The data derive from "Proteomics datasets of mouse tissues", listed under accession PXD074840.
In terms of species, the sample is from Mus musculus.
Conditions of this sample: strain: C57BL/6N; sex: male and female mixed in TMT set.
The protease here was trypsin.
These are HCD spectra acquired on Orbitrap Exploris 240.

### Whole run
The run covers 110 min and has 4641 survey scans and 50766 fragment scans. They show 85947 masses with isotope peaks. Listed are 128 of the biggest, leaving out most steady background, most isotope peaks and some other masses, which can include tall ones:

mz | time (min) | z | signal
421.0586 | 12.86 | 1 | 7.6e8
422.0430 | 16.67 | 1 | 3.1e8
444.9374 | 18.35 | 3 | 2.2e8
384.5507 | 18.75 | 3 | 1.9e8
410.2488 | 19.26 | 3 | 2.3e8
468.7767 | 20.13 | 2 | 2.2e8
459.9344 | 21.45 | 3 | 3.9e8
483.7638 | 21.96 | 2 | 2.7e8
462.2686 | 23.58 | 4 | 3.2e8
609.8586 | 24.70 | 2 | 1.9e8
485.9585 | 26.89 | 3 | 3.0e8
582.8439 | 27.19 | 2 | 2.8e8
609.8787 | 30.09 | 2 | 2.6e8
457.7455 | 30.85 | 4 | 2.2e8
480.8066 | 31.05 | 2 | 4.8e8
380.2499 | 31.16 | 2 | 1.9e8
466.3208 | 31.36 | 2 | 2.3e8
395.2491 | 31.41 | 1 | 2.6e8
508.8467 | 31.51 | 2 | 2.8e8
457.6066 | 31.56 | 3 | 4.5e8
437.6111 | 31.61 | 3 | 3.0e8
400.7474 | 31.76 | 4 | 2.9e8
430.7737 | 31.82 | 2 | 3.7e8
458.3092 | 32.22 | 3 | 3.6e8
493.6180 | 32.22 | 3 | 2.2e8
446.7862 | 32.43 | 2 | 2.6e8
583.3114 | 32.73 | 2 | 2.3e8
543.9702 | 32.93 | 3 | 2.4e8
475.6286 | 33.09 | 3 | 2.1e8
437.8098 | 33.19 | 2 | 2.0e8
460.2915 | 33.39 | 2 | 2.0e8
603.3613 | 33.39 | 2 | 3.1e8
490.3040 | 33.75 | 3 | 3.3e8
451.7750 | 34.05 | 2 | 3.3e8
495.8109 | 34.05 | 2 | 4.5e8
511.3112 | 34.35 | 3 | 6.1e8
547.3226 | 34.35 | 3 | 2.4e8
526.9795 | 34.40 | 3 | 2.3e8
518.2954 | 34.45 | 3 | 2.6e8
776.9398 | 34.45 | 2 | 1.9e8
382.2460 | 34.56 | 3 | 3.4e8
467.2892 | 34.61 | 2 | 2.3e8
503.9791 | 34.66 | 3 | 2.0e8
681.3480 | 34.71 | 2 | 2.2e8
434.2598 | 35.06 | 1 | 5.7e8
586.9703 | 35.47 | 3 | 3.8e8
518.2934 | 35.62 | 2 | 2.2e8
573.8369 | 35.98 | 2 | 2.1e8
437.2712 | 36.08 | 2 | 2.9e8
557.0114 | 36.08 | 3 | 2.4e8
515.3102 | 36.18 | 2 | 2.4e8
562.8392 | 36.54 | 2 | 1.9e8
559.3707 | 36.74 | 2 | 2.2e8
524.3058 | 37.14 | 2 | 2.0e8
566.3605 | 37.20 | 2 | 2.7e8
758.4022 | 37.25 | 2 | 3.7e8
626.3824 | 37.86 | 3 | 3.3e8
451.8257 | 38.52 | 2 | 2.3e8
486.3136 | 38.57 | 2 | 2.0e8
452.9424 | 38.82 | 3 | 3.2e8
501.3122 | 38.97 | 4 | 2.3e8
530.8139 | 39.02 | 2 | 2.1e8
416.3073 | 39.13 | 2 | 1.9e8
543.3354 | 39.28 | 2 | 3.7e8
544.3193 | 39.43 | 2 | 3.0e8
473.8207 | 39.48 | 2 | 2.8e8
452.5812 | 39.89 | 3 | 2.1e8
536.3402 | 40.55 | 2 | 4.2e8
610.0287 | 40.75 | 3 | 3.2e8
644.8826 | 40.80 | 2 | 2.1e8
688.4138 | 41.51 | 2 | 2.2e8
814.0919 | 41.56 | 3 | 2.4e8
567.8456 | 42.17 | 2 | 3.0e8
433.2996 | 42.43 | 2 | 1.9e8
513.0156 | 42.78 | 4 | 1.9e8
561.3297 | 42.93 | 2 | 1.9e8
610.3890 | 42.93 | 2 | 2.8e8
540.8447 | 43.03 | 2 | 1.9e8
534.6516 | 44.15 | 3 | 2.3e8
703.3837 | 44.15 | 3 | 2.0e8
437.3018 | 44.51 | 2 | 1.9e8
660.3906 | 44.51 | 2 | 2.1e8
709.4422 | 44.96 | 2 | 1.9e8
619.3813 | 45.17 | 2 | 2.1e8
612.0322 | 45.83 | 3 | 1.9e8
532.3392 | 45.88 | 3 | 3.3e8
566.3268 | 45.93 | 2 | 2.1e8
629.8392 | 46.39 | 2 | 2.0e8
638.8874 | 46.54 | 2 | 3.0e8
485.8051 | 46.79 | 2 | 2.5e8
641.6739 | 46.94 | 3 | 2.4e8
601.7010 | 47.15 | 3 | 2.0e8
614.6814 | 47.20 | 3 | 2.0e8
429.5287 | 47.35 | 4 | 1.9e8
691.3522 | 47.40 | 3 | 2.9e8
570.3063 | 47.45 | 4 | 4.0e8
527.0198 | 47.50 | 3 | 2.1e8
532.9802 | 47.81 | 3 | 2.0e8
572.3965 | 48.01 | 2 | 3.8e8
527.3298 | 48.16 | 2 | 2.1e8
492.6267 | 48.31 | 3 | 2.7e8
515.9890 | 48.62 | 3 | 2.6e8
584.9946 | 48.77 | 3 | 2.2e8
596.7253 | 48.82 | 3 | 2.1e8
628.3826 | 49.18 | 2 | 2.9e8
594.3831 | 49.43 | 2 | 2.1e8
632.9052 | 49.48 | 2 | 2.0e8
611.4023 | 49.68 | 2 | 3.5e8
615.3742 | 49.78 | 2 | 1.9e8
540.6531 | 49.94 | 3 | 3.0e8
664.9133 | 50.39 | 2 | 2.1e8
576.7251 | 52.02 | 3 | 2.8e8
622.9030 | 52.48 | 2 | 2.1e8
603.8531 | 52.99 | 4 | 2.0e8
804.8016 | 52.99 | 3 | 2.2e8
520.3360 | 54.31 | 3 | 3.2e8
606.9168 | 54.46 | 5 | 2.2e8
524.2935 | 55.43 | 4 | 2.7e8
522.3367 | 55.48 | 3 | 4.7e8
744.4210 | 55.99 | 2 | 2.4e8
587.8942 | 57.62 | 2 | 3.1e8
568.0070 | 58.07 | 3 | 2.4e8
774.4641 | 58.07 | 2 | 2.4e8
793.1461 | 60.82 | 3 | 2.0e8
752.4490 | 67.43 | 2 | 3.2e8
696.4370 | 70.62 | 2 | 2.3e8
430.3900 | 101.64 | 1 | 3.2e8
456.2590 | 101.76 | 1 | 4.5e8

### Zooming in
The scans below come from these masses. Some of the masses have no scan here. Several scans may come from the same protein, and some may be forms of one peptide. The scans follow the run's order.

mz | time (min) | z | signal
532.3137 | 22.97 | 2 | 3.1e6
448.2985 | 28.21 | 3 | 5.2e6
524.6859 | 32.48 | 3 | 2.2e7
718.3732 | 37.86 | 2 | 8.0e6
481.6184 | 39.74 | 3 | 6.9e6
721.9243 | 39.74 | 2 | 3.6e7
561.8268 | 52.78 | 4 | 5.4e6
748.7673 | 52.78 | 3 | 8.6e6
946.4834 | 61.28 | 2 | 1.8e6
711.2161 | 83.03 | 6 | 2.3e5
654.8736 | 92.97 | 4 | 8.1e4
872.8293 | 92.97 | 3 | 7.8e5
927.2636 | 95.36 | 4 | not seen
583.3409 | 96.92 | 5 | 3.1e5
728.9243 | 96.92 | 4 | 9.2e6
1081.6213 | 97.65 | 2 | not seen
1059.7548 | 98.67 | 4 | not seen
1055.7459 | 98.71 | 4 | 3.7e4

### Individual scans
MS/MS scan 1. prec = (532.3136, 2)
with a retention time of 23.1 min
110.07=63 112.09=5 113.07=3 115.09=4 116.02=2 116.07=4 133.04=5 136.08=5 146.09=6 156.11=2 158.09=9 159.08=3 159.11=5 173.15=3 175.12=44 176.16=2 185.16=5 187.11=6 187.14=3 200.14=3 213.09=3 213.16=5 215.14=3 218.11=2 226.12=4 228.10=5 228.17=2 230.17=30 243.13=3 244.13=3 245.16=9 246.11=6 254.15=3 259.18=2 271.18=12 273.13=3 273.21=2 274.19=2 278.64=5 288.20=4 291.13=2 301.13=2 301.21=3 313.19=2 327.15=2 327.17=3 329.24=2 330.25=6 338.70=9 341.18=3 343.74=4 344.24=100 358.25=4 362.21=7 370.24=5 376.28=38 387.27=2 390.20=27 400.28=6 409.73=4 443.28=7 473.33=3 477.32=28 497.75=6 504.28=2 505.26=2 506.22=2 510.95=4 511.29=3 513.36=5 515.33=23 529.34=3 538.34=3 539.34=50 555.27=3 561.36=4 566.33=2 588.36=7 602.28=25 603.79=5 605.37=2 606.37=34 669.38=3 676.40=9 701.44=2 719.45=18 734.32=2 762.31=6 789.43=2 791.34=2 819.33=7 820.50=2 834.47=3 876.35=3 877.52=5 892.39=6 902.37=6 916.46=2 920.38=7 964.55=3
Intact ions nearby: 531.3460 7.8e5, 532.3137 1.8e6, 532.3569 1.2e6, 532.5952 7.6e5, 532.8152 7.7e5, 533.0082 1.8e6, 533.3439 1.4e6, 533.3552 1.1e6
Call: VSGTLETK(+229.16) (confidence 99%)
Protein: Non-selective voltage-gated ion channel VDAC2 (Vdac2, Q60930)
Fragment annotation: 376.28 = y1, 477.32 = y2, 606.37 = y3, 719.45 = y4, 820.50 = y5, 877.52 = y6, 964.55 = y7, 187.11 = b2, 244.13 = b3, 588.36 = y3-H2O, 701.44 = y4-H2O, 226.12 = b3-H2O, 327.17 = b4-H2O, 159.11 = a2, 230.17 = cleaved tag

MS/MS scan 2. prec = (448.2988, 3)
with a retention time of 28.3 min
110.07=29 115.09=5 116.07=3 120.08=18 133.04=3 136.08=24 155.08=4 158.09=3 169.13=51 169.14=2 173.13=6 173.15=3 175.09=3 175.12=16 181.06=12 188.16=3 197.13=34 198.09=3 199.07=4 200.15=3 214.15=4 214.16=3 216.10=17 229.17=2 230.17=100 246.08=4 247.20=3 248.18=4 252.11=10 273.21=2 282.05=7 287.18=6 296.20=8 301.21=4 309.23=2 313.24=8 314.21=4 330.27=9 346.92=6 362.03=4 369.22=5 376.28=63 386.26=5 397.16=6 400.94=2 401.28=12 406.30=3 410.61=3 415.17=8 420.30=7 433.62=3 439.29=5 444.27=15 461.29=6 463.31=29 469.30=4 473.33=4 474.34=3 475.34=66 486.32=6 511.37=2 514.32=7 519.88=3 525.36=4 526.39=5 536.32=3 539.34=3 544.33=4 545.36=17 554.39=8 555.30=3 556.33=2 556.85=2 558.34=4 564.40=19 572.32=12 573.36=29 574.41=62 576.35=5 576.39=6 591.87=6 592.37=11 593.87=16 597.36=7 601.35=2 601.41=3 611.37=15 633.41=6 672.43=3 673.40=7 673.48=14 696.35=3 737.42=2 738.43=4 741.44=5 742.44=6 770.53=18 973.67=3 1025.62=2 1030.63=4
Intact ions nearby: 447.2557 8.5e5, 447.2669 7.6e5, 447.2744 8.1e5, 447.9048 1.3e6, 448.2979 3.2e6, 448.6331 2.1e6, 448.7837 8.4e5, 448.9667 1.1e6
Call: SQK(+229.16)PVVVK(+229.16) (confidence 99%)
Protein: Large ribosomal subunit protein eL28 (Rpl28, P41105)
Fragment annotation: 376.28 = y1, 475.34 = y2, 574.41 = y3, 673.48 = y4, 770.53 = y5, 564.40 = y6++, 216.10 = b2, 573.36 = b3, 287.18 = b3++, 198.09 = b2-H2O, 199.07 = b2-NH3, 556.33 = b3-NH3, 545.36 = a3, 296.20 = internal PVV, 554.39 = internal K(+229.16)PV, 230.17 = cleaved tag

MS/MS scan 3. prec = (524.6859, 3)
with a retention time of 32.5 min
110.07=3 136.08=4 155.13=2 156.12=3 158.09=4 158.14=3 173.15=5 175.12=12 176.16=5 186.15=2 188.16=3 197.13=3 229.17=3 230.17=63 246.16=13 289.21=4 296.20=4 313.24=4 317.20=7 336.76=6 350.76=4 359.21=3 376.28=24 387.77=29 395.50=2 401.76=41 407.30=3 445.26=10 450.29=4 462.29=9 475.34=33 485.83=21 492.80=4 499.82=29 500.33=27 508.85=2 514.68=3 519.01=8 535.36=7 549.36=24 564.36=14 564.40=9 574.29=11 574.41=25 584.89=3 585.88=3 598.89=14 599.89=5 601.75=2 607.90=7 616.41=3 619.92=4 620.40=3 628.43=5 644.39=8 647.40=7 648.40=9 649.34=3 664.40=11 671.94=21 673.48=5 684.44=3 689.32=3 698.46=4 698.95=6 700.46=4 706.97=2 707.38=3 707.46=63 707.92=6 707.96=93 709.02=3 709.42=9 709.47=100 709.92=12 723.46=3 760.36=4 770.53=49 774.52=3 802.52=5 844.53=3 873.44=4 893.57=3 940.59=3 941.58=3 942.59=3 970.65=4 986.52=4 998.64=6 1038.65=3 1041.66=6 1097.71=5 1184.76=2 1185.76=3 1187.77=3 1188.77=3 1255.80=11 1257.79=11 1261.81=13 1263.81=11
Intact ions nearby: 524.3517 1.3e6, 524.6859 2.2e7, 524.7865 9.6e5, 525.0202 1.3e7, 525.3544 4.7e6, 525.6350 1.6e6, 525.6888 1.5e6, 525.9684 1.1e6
Relative to scan 2, the neutral mass is about 229.16 Da heavier. Shared peaks include scan 2's y1, y2, y3, y4, y5 and y6++. Moved by the same mass, divided by the ion's charge: that scan's b2 to 445.26, b3 to 802.52, b3++ to 401.76.
Call: (+229.16)-SQK(+229.16)PVVVK(+229.16) (confidence 99%)
Protein: Large ribosomal subunit protein eL28 (Rpl28, P41105)
Fragment annotation: 376.28 = y1, 475.34 = y2, 574.41 = y3, 673.48 = y4, 770.53 = y5, 564.40 = y6++, 628.43 = y7++, 317.20 = b1, 445.26 = b2, 802.52 = b3, 401.76 = b3++, 450.29 = b4++, 998.64 = b5, 499.82 = b5++, 1097.71 = b6, 549.36 = b6++, 598.89 = b7++, 619.92 = y7-NH3++, 289.21 = a1, 774.52 = a3, 519.01 = p-NH3+++, 296.20 = internal PVV, 230.17 = cleaved tag

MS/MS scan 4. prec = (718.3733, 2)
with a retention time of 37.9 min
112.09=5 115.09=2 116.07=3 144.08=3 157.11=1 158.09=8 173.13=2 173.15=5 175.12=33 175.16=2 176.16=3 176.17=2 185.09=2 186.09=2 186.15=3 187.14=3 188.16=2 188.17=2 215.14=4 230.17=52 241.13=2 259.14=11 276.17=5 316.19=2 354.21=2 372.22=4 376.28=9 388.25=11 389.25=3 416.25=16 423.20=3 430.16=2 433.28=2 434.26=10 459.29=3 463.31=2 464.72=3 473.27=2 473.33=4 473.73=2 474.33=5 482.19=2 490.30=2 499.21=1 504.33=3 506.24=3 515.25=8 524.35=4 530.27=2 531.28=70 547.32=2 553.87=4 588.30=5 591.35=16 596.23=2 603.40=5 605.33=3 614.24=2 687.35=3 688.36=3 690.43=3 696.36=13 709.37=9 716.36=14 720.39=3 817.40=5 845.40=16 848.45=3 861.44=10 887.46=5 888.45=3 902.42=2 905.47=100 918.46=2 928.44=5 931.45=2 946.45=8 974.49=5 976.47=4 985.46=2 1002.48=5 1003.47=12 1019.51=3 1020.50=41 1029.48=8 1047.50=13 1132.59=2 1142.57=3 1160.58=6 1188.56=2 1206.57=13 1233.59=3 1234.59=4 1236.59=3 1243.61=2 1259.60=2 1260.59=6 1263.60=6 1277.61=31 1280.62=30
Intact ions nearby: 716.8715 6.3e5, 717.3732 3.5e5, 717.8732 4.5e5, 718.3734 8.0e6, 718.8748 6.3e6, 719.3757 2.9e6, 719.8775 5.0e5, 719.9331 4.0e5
Call: unassigned

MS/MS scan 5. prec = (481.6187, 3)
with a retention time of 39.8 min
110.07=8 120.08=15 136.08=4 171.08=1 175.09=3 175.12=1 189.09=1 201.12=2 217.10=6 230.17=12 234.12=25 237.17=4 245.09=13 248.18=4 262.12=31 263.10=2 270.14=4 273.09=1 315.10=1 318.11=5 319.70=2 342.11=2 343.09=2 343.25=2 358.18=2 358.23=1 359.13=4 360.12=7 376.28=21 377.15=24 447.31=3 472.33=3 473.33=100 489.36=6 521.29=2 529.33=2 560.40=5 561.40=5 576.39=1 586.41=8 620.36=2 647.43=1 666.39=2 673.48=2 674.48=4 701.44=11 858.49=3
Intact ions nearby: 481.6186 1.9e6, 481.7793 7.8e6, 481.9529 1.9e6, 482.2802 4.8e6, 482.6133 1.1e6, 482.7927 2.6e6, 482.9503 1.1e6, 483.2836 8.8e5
Call: (+229.16)-QYVYNVAK(+229.16) (confidence 90%)
Protein: Isovaleryl-CoA dehydrogenase, mitochondrial (Ivd, Q9JHI5)
Fragment annotation: 376.28 = y1, 447.31 = y2, 358.23 = b1, 521.29 = b2, 620.36 = b3, 136.08 = Imm-Y, 230.17 = cleaved tag

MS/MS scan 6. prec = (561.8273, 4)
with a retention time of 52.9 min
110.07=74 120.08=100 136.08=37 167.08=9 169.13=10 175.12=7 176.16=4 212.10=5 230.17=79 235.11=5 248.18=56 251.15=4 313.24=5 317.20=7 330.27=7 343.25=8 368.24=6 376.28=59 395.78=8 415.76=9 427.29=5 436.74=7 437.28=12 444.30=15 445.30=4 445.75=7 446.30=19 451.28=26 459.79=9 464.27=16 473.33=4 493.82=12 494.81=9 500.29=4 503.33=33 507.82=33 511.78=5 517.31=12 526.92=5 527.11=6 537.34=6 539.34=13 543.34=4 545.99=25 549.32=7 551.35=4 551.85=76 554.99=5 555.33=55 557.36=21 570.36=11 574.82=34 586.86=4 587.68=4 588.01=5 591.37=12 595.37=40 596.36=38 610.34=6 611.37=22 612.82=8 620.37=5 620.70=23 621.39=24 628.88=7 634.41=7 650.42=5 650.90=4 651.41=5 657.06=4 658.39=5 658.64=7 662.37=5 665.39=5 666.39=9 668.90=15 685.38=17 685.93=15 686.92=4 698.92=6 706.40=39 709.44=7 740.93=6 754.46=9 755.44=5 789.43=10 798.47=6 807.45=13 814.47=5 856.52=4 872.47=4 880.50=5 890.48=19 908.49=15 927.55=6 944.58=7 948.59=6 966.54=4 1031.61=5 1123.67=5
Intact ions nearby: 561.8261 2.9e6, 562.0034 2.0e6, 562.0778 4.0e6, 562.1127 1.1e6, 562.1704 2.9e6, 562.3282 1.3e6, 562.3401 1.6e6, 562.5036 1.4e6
Call: (+229.16)-LTFDTTFSPNTGK(+229.16)K(+229.16) (confidence 99%)
Protein: Non-selective voltage-gated ion channel VDAC2 (Vdac2, Q60930)
Fragment annotation: 376.28 = y1, 395.78 = y3++, 446.30 = y4++, 503.33 = y5++, 551.85 = y6++, 368.24 = y6+++, 595.37 = y7++, 668.90 = y8++, 343.25 = b1, 444.30 = b2, 591.37 = b3, 706.40 = b4, 807.45 = b5, 908.49 = b6, 494.81 = y5-NH3++, 543.34 = y6-NH3++, 586.86 = y7-NH3++, 789.43 = b5-H2O, 890.48 = b6-H2O, 880.50 = a6, 120.08 = Imm-F, 230.17 = cleaved tag

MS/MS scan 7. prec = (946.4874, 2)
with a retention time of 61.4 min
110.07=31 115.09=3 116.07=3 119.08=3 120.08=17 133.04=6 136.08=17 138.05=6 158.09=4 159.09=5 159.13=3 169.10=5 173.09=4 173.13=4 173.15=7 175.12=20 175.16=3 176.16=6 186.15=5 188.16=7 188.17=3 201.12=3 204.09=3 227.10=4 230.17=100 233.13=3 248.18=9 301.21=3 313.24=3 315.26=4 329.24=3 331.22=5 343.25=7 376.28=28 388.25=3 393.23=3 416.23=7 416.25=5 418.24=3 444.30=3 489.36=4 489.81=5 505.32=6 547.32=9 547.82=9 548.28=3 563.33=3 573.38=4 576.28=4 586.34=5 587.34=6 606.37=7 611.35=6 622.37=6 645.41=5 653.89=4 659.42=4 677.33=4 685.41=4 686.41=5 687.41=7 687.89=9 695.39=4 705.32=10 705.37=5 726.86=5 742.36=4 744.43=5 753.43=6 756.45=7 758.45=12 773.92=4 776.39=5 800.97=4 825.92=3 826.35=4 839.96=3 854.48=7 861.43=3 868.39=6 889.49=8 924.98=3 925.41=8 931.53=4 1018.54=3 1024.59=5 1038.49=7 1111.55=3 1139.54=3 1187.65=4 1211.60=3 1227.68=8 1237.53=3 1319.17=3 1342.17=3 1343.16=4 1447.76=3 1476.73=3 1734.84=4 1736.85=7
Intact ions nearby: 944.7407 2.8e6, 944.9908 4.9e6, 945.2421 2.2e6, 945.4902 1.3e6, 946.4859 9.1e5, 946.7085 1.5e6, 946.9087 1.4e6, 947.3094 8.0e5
Call: (+229.16)-WC(+57.02)EYGLTFTEK(+229.16) (confidence 99%)
Protein: Non-selective voltage-gated ion channel VDAC2 (Vdac2, Q60930)
Fragment annotation: 376.28 = y1, 505.32 = y2, 606.37 = y3, 753.43 = y4, 854.48 = y5, 1024.59 = y7, 1187.65 = y8, 1476.73 = y10, 416.25 = b1, 576.28 = b2, 705.32 = b3, 868.39 = b4, 925.41 = b5, 1038.49 = b6, 1139.54 = b7, 388.25 = a1, 548.28 = a2, 677.33 = a3, 1111.55 = a7, 120.08 = Imm-F, 133.04 = Imm-C(cam), 136.08 = Imm-Y, 159.09 = Imm-W, 230.17 = cleaved tag

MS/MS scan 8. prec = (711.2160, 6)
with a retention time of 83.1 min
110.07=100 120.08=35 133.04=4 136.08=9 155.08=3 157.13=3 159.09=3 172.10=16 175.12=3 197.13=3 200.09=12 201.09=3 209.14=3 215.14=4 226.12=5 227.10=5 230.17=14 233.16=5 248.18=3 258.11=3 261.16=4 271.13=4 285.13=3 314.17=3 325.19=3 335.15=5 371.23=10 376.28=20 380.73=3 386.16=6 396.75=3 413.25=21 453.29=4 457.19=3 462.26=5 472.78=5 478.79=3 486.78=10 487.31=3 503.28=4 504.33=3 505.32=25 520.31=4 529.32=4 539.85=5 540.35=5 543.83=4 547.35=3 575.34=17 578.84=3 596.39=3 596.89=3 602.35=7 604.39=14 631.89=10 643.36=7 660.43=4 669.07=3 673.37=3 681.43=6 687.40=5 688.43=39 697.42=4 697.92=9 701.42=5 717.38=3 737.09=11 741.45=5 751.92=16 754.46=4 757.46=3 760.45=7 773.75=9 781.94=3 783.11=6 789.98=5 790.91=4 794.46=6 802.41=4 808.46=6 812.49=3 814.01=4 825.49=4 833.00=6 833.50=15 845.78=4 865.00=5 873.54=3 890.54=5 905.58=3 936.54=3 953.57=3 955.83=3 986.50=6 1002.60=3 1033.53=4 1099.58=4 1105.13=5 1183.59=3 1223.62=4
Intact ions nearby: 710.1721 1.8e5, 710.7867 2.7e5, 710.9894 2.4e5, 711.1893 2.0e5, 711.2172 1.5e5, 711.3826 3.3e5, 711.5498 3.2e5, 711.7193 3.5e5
Call: (+229.16)-MTLLHFLAELC(+57.02)ENDHPEVLK(+229.16)FPDELAHVEK(+229.16) (confidence 90%)
Protein: Protein diaphanous homolog 1 (Diaph1, O08808)
Fragment annotation: 376.28 = y1, 505.32 = y2, 604.39 = y3, 741.45 = y4, 371.23 = y4++, 812.49 = y5, 1105.13 = y15++, 737.09 = y15+++, 462.26 = b2, 575.34 = b3, 688.43 = b4, 825.49 = b5, 413.25 = b5++, 486.78 = b6++, 578.84 = b8++, 643.36 = b9++, 487.31 = y2-H2O, 547.35 = a3, 660.43 = a4, 197.13 = internal TL-H2O, 201.09 = internal AE, 215.14 = internal TL, 227.10 = internal PE, 233.16 = internal FL-CO, 261.16 = internal FL, 285.13 = internal HF, 314.17 = internal LAE, 110.07 = Imm-H, 120.08 = Imm-F, 133.04 = Imm-C(cam), 230.17 = cleaved tag

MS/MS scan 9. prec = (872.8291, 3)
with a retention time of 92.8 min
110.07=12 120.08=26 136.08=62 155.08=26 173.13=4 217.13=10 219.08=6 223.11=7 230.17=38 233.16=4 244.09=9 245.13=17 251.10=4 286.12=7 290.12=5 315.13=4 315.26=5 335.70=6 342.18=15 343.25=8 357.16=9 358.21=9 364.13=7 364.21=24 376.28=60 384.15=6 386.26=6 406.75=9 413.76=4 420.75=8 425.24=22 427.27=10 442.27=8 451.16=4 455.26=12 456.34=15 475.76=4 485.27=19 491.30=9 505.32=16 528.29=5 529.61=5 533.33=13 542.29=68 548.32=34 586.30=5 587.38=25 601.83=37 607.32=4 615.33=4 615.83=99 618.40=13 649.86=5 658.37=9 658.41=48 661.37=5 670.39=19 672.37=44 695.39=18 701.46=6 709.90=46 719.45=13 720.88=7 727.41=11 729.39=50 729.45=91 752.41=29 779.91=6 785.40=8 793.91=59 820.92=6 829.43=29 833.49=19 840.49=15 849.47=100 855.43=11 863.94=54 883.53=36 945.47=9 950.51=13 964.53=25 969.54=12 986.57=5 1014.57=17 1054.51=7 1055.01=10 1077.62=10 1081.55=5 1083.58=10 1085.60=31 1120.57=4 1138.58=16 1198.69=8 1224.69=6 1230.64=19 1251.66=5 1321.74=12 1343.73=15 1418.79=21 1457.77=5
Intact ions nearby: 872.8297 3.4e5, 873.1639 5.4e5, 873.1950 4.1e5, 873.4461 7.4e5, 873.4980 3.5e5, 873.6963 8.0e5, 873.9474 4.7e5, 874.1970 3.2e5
Call: (+229.16)-ILMAAPGMAIPPFIMNTLEK(+229.16) (confidence 99%)
Protein: Sideroflexin-1 (Sfxn1, Q99JR1)
Fragment annotation: 376.28 = y1, 505.32 = y2, 618.40 = y3, 719.45 = y4, 833.49 = y5, 964.53 = y6, 1077.62 = y7, 1224.69 = y8, 1321.74 = y9, 661.37 = y9++, 1418.79 = y10, 709.90 = y10++, 343.25 = b1, 456.34 = b2, 587.38 = b3, 658.41 = b4, 729.45 = b5, 883.53 = b7, 1014.57 = b8, 1085.60 = b9, 1198.69 = b10, 315.26 = a1, 701.46 = a5, 986.57 = a8, 286.12 = internal PGM, 342.18 = internal PPF, 357.16 = internal APGM, 358.21 = internal PFI, 455.26 = internal IPPF, 586.30 = internal PPFIM, 120.08 = Imm-F, 230.17 = cleaved tag

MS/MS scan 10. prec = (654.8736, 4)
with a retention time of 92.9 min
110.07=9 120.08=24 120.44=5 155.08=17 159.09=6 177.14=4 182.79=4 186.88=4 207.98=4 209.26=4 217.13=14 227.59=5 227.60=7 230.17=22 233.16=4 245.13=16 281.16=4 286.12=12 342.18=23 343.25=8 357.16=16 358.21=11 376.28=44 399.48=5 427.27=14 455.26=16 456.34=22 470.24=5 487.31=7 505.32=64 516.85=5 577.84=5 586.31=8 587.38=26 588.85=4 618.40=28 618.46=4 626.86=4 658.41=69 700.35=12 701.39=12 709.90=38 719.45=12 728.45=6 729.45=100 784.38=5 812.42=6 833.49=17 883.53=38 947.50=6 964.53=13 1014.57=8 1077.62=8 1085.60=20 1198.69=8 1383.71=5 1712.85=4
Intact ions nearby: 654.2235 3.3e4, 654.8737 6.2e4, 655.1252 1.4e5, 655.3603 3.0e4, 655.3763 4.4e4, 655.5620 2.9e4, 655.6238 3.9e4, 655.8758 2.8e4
The same neutral mass as scan 9, in a different charge state and at about the same time. Shared peaks include that scan's y1, y2, y3, y4, y5, y6, y7 and y10++.
Call: (+229.16)-ILMAAPGMAIPPFIMNTLEK(+229.16) (confidence 99%)
Protein: Sideroflexin-1 (Sfxn1, Q99JR1)
Fragment annotation: 376.28 = y1, 505.32 = y2, 618.40 = y3, 719.45 = y4, 833.49 = y5, 964.53 = y6, 1077.62 = y7, 709.90 = y10++, 343.25 = b1, 456.34 = b2, 587.38 = b3, 658.41 = b4, 729.45 = b5, 883.53 = b7, 1014.57 = b8, 1085.60 = b9, 1198.69 = b10, 487.31 = y2-H2O, 947.50 = y6-NH3, 701.39 = y10-NH3++, 155.08 = internal PG, 217.13 = internal PF-CO, 245.13 = internal PF, 286.12 = internal PGM, 342.18 = internal PPF, 357.16 = internal APGM, 358.21 = internal PFI, 455.26 = internal IPPF, 470.24 = internal PGMAI, 586.31 = internal PPFIM, 700.35 = internal PPFIMN, 120.08 = Imm-F, 230.17 = cleaved tag

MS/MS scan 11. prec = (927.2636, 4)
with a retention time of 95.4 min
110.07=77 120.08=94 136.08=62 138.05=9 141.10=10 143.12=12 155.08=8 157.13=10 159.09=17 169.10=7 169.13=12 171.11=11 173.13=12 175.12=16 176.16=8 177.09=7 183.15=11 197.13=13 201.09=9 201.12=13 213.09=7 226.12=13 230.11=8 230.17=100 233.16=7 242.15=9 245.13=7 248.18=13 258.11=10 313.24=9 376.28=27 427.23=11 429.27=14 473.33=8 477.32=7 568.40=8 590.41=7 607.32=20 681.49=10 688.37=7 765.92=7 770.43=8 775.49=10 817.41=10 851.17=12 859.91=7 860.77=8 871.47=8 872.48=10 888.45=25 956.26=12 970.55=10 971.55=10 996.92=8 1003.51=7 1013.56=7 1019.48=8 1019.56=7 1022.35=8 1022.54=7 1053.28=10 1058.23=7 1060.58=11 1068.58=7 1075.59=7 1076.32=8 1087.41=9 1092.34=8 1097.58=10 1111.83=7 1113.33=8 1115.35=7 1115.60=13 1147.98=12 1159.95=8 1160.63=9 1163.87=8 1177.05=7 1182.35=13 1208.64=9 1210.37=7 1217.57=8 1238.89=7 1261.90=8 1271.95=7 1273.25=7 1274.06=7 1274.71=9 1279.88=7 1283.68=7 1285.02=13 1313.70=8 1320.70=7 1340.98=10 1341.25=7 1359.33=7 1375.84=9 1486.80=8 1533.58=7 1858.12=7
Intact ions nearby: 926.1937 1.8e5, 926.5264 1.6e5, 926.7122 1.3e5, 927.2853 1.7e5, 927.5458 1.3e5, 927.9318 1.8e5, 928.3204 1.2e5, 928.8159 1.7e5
Call: (+229.16)-SGDAPLTVNELGTAYVSATTGAVATALGLNALTK(+229.16) (confidence 60%)
Protein: Sideroflexin-1 (Sfxn1, Q99JR1), if the peptide is right
Fragment annotation: 376.28 = y1, 477.32 = y2, 590.41 = y3, 775.49 = y5, 770.43 = b6, 871.47 = b7, 970.55 = b8, 136.08 = Imm-Y, 230.17 = cleaved tag, 971.55 = b8 isotope

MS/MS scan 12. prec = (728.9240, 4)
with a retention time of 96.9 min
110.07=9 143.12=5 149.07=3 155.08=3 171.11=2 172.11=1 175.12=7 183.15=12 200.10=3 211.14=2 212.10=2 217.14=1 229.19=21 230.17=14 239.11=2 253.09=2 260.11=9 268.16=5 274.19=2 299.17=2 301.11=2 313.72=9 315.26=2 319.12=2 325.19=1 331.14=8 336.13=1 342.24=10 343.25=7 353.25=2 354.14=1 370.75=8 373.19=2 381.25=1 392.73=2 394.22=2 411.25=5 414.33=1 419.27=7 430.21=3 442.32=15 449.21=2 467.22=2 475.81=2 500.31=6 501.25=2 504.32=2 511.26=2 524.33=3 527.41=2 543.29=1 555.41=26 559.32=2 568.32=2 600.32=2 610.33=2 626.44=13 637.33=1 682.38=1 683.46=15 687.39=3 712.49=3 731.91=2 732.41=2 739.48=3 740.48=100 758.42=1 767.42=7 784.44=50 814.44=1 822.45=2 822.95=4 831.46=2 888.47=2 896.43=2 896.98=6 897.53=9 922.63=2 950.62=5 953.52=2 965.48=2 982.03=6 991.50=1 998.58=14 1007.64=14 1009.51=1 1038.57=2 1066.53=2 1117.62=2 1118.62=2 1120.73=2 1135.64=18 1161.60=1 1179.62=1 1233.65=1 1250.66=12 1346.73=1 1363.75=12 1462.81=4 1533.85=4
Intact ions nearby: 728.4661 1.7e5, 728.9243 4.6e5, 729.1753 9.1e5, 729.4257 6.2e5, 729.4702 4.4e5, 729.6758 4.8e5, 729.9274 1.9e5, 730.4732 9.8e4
Call: (+229.16)-LVLAGGPLGIMQAVLDHTIPYLHVR (confidence 99%)
Protein: Isovaleryl-CoA dehydrogenase, mitochondrial (Ivd, Q9JHI5)
Fragment annotation: 175.12 = y1, 274.19 = y2, 411.25 = y3, 524.33 = y4, 687.39 = y5, 784.44 = y6, 392.73 = y6++, 897.53 = y7, 998.58 = y8, 1135.64 = y9, 568.32 = y9++, 1250.66 = y10, 1363.75 = y11, 682.38 = y11++, 1462.81 = y12, 731.91 = y12++, 1533.85 = y13, 767.42 = y13++, 831.46 = y14++, 896.98 = y15++, 953.52 = y16++, 982.03 = y17++, 1038.57 = y18++, 343.25 = b1, 442.32 = b2, 555.41 = b3, 626.44 = b4, 683.46 = b5, 740.48 = b6, 950.62 = b8, 1007.64 = b9, 1120.73 = b10, 394.22 = y3-NH3, 1117.62 = y9-H2O, 559.32 = y9-H2O++, 1346.73 = y11-NH3, 758.42 = y13-H2O++, 822.45 = y14-H2O++, 822.95 = y14-NH3++, 888.47 = y15-NH3++, 315.26 = a1, 414.33 = a2, 527.41 = a3, 712.49 = a6, 922.63 = a8, 143.12 = internal LG-CO, 155.08 = internal GP, 171.11 = internal LG, 172.11 = internal QA-CO, 183.15 = internal PL-CO, 200.10 = internal QA, 211.14 = internal PL, 212.10 = internal GGP, 239.11 = internal HT, 253.09 = internal DH, 260.11 = internal MQ, 268.16 = internal GPL, 299.17 = internal QAV, 325.19 = internal GGPL, 331.14 = internal MQA, 336.13 = internal DHT-H2O, 354.14 = internal DHT, 373.19 = internal IMQ, 381.25 = internal PLGI, 430.21 = internal GIMQ, 467.22 = internal LDHT, 511.26 = internal PYLH, 610.33 = internal PYLHV, 110.07 = Imm-H, 230.17 = cleaved tag, 732.41 = y12++ isotope, 1118.62 = y9-H2O isotope

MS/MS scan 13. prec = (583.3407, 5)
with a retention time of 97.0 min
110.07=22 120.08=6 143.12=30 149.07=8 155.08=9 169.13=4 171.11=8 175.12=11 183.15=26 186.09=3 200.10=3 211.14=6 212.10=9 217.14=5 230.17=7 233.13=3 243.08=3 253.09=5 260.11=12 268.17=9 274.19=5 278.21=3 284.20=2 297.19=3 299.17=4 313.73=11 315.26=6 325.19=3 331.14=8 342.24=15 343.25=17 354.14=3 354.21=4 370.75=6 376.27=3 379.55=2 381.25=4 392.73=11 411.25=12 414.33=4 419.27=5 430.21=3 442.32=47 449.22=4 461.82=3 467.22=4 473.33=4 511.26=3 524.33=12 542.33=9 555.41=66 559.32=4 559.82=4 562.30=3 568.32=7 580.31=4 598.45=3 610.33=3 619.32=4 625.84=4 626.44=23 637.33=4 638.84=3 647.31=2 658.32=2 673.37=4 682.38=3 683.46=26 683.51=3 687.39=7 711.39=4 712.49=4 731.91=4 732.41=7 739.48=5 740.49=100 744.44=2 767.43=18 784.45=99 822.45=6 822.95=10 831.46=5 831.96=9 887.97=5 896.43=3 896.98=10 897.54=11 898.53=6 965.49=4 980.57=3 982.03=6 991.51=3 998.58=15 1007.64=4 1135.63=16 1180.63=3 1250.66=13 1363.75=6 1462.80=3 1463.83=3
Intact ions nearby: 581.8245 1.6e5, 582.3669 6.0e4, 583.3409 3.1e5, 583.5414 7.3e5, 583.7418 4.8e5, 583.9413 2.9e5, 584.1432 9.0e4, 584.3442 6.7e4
The same neutral mass as scan 12, at another charge and at about the same time. The peaks in common include scan 12's y11, y11++, y12, y12++, y13++, y14++, y15++ and y17++.
Call: (+229.16)-LVLAGGPLGIMQAVLDHTIPYLHVR (confidence 99%)
Protein: Isovaleryl-CoA dehydrogenase, mitochondrial (Ivd, Q9JHI5)
Fragment annotation: 175.12 = y1, 274.19 = y2, 411.25 = y3, 524.33 = y4, 687.39 = y5, 784.45 = y6, 392.73 = y6++, 998.58 = y8, 1135.63 = y9, 568.32 = y9++, 1250.66 = y10, 625.84 = y10++, 1363.75 = y11, 682.38 = y11++, 1462.80 = y12, 731.91 = y12++, 767.43 = y13++, 831.46 = y14++, 896.98 = y15++, 982.03 = y17++, 343.25 = b1, 442.32 = b2, 555.41 = b3, 626.44 = b4, 683.46 = b5, 740.49 = b6, 1007.64 = b9, 980.57 = y8-H2O, 559.32 = y9-H2O++, 673.37 = y11-H2O++, 822.45 = y14-H2O++, 822.95 = y14-NH3++, 887.97 = y15-H2O++, 315.26 = a1, 414.33 = a2, 598.45 = a4, 712.49 = a6, 143.12 = internal LG-CO, 155.08 = internal GP, 171.11 = internal LG, 183.15 = internal PL-CO, 186.09 = internal AGG, 200.10 = internal QA, 211.14 = internal PL, 212.10 = internal GGP, 253.09 = internal DH, 260.11 = internal MQ, 268.17 = internal GPL, 284.20 = internal VLA, 299.17 = internal QAV, 325.19 = internal GGPL, 331.14 = internal MQA, 354.14 = internal DHT, 381.25 = internal PLGI, 430.21 = internal GIMQ, 467.22 = internal LDHT, 511.26 = internal PYLH, 610.33 = internal PYLHV, 110.07 = Imm-H, 230.17 = cleaved tag, 559.82 = y9-H2O++ isotope

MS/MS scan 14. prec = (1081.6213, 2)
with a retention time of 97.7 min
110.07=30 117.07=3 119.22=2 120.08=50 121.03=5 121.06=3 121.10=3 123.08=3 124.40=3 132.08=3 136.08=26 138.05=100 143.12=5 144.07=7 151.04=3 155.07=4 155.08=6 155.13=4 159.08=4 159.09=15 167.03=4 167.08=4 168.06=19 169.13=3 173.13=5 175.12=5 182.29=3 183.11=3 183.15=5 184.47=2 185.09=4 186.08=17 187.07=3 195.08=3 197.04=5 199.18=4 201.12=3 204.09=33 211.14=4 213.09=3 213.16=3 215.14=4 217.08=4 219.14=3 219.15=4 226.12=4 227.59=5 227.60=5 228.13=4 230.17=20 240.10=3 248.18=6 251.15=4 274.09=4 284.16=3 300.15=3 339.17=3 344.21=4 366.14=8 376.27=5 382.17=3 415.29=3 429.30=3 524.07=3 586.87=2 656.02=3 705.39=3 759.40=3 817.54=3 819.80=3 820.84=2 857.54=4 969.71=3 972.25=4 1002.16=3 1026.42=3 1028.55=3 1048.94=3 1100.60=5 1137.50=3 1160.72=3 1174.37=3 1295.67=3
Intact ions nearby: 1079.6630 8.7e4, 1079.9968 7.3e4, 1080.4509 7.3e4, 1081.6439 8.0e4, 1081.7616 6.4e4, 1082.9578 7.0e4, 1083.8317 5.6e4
Call: unidentified

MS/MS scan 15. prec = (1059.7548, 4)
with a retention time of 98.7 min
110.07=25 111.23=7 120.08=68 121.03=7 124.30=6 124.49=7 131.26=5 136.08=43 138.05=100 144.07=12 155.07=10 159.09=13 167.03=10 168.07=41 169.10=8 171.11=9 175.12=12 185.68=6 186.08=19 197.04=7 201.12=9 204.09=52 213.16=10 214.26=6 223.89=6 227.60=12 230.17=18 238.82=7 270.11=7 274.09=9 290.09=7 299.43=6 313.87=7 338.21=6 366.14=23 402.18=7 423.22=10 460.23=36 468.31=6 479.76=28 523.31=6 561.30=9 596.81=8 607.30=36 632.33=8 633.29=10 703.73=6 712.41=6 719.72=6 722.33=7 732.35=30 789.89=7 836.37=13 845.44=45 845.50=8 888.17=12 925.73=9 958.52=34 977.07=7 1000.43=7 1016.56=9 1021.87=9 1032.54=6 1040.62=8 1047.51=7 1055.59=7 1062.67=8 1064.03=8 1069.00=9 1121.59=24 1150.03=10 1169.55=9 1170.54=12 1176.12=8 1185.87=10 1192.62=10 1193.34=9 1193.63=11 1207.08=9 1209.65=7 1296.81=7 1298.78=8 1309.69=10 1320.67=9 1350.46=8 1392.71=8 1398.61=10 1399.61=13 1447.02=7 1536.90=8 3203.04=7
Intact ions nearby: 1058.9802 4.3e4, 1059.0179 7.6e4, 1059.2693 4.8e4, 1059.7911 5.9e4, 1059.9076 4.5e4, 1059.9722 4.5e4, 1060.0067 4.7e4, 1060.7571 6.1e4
Call: (+229.16)-DC(+57.02)AGVILYAAEC(+57.02)ATQVALDGIQC(+57.02)LGGNGYINDFPM(+15.99)GR as its M+1 isotope (confidence 55%)
Protein: Isovaleryl-CoA dehydrogenase, mitochondrial (Ivd, Q9JHI5), if the peptide is right
Fragment annotation: 175.12 = y1, 633.29 = b4, 732.35 = b5, 845.44 = b6, 958.52 = b7, 1121.59 = b8, 1192.62 = b9, 1392.71 = b11, 402.18 = internal IQC(+57.02), 120.08 = Imm-F, 136.08 = Imm-Y, 230.17 = cleaved tag

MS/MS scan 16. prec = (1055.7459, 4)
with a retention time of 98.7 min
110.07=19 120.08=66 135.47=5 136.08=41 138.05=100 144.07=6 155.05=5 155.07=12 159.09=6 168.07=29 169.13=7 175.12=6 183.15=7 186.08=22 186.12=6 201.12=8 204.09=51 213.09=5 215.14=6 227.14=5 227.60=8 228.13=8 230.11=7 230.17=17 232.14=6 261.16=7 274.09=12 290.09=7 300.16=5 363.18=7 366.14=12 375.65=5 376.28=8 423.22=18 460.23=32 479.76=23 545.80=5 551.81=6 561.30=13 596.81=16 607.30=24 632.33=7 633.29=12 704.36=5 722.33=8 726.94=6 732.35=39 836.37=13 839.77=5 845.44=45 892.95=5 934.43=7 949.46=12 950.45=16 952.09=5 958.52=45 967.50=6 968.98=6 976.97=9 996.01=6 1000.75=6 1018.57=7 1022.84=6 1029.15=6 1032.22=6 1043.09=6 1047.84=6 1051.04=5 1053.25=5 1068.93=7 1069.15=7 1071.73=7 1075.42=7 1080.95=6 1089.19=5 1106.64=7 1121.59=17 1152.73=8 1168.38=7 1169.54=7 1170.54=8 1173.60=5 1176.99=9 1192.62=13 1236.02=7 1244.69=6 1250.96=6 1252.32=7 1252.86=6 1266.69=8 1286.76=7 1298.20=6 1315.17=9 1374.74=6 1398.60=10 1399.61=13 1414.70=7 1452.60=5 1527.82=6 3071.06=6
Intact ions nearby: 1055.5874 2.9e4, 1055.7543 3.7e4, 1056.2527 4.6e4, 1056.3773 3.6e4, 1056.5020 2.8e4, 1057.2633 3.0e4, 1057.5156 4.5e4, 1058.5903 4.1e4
Call: (+229.16)-DC(+57.02)AGVILYAAEC(+57.02)ATQVALDGIQC(+57.02)LGGN(+0.98)GYINDFPMGR (confidence 85%)
Protein: Isovaleryl-CoA dehydrogenase, mitochondrial (Ivd, Q9JHI5)
Fragment annotation: 175.12 = y1, 232.14 = y2, 363.18 = y3, 460.23 = y4, 607.30 = y5, 722.33 = y6, 836.37 = y7, 949.46 = y8, 1169.54 = y10, 1398.60 = y13, 633.29 = b4, 732.35 = b5, 845.44 = b6, 958.52 = b7, 1121.59 = b8, 1192.62 = b9, 704.36 = a5, 228.13 = internal AGV, 300.16 = internal ALD, 120.08 = Imm-F, 136.08 = Imm-Y, 230.17 = cleaved tag, 1170.54 = y10 isotope, 1399.61 = y13 isotope

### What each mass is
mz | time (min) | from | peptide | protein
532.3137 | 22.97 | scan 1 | VSGTLETK(+229.16) | Vdac2
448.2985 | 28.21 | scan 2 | SQK(+229.16)PVVVK(+229.16) | Rpl28
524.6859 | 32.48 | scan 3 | (+229.16)-SQK(+229.16)PVVVK(+229.16) | Rpl28
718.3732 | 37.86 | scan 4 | no label | -
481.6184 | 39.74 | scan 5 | (+229.16)-QYVYNVAK(+229.16) | Ivd
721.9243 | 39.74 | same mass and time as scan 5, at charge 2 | (+229.16)-QYVYNVAK(+229.16) | Ivd
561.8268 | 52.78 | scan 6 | (+229.16)-LTFDTTFSPNTGK(+229.16)K(+229.16) | Vdac2
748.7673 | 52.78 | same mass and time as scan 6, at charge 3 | (+229.16)-LTFDTTFSPNTGK(+229.16)K(+229.16) | Vdac2
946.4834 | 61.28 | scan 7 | (+229.16)-WC(+57.02)EYGLTFTEK(+229.16) | Vdac2
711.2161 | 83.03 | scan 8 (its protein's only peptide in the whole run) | (+229.16)-MTLLHFLAELC(+57.02)ENDHPEVLK(+229.16)FPDELAHVEK(+229.16) | Diaph1 (rests on one peptide)
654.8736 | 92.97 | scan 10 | (+229.16)-ILMAAPGMAIPPFIMNTLEK(+229.16) | Sfxn1
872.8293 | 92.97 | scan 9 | (+229.16)-ILMAAPGMAIPPFIMNTLEK(+229.16) | Sfxn1
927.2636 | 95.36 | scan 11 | (+229.16)-SGDAPLTVNELGTAYVSATTGAVATALGLNALTK(+229.16) (uncertain) | Sfxn1, if the peptide is right
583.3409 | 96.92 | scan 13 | (+229.16)-LVLAGGPLGIMQAVLDHTIPYLHVR | Ivd
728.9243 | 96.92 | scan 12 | (+229.16)-LVLAGGPLGIMQAVLDHTIPYLHVR | Ivd
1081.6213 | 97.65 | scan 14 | no label | -
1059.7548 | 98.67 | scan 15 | (+229.16)-DC(+57.02)AGVILYAAEC(+57.02)ATQVALDGIQC(+57.02)LGGNGYINDFPM(+15.99)GR as its M+1 isotope (uncertain) | Ivd, if the peptide is right
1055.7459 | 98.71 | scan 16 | (+229.16)-DC(+57.02)AGVILYAAEC(+57.02)ATQVALDGIQC(+57.02)LGGN(+0.98)GYINDFPMGR | Ivd

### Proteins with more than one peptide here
- Scans 1, 6 and 7: 3 peptides of Non-selective voltage-gated ion channel VDAC2 (Vdac2, Q60930). These scans cover residues 66-73, 76-86 and 109-122 of its 295 residues.
- Scans 5, 12, 13 and 16: 3 peptides of Isovaleryl-CoA dehydrogenase, mitochondrial (Ivd, Q9JHI5). These scans cover residues 286-310, 339-346 and 357-393 of its 424 residues. Scan 15 may belong here too.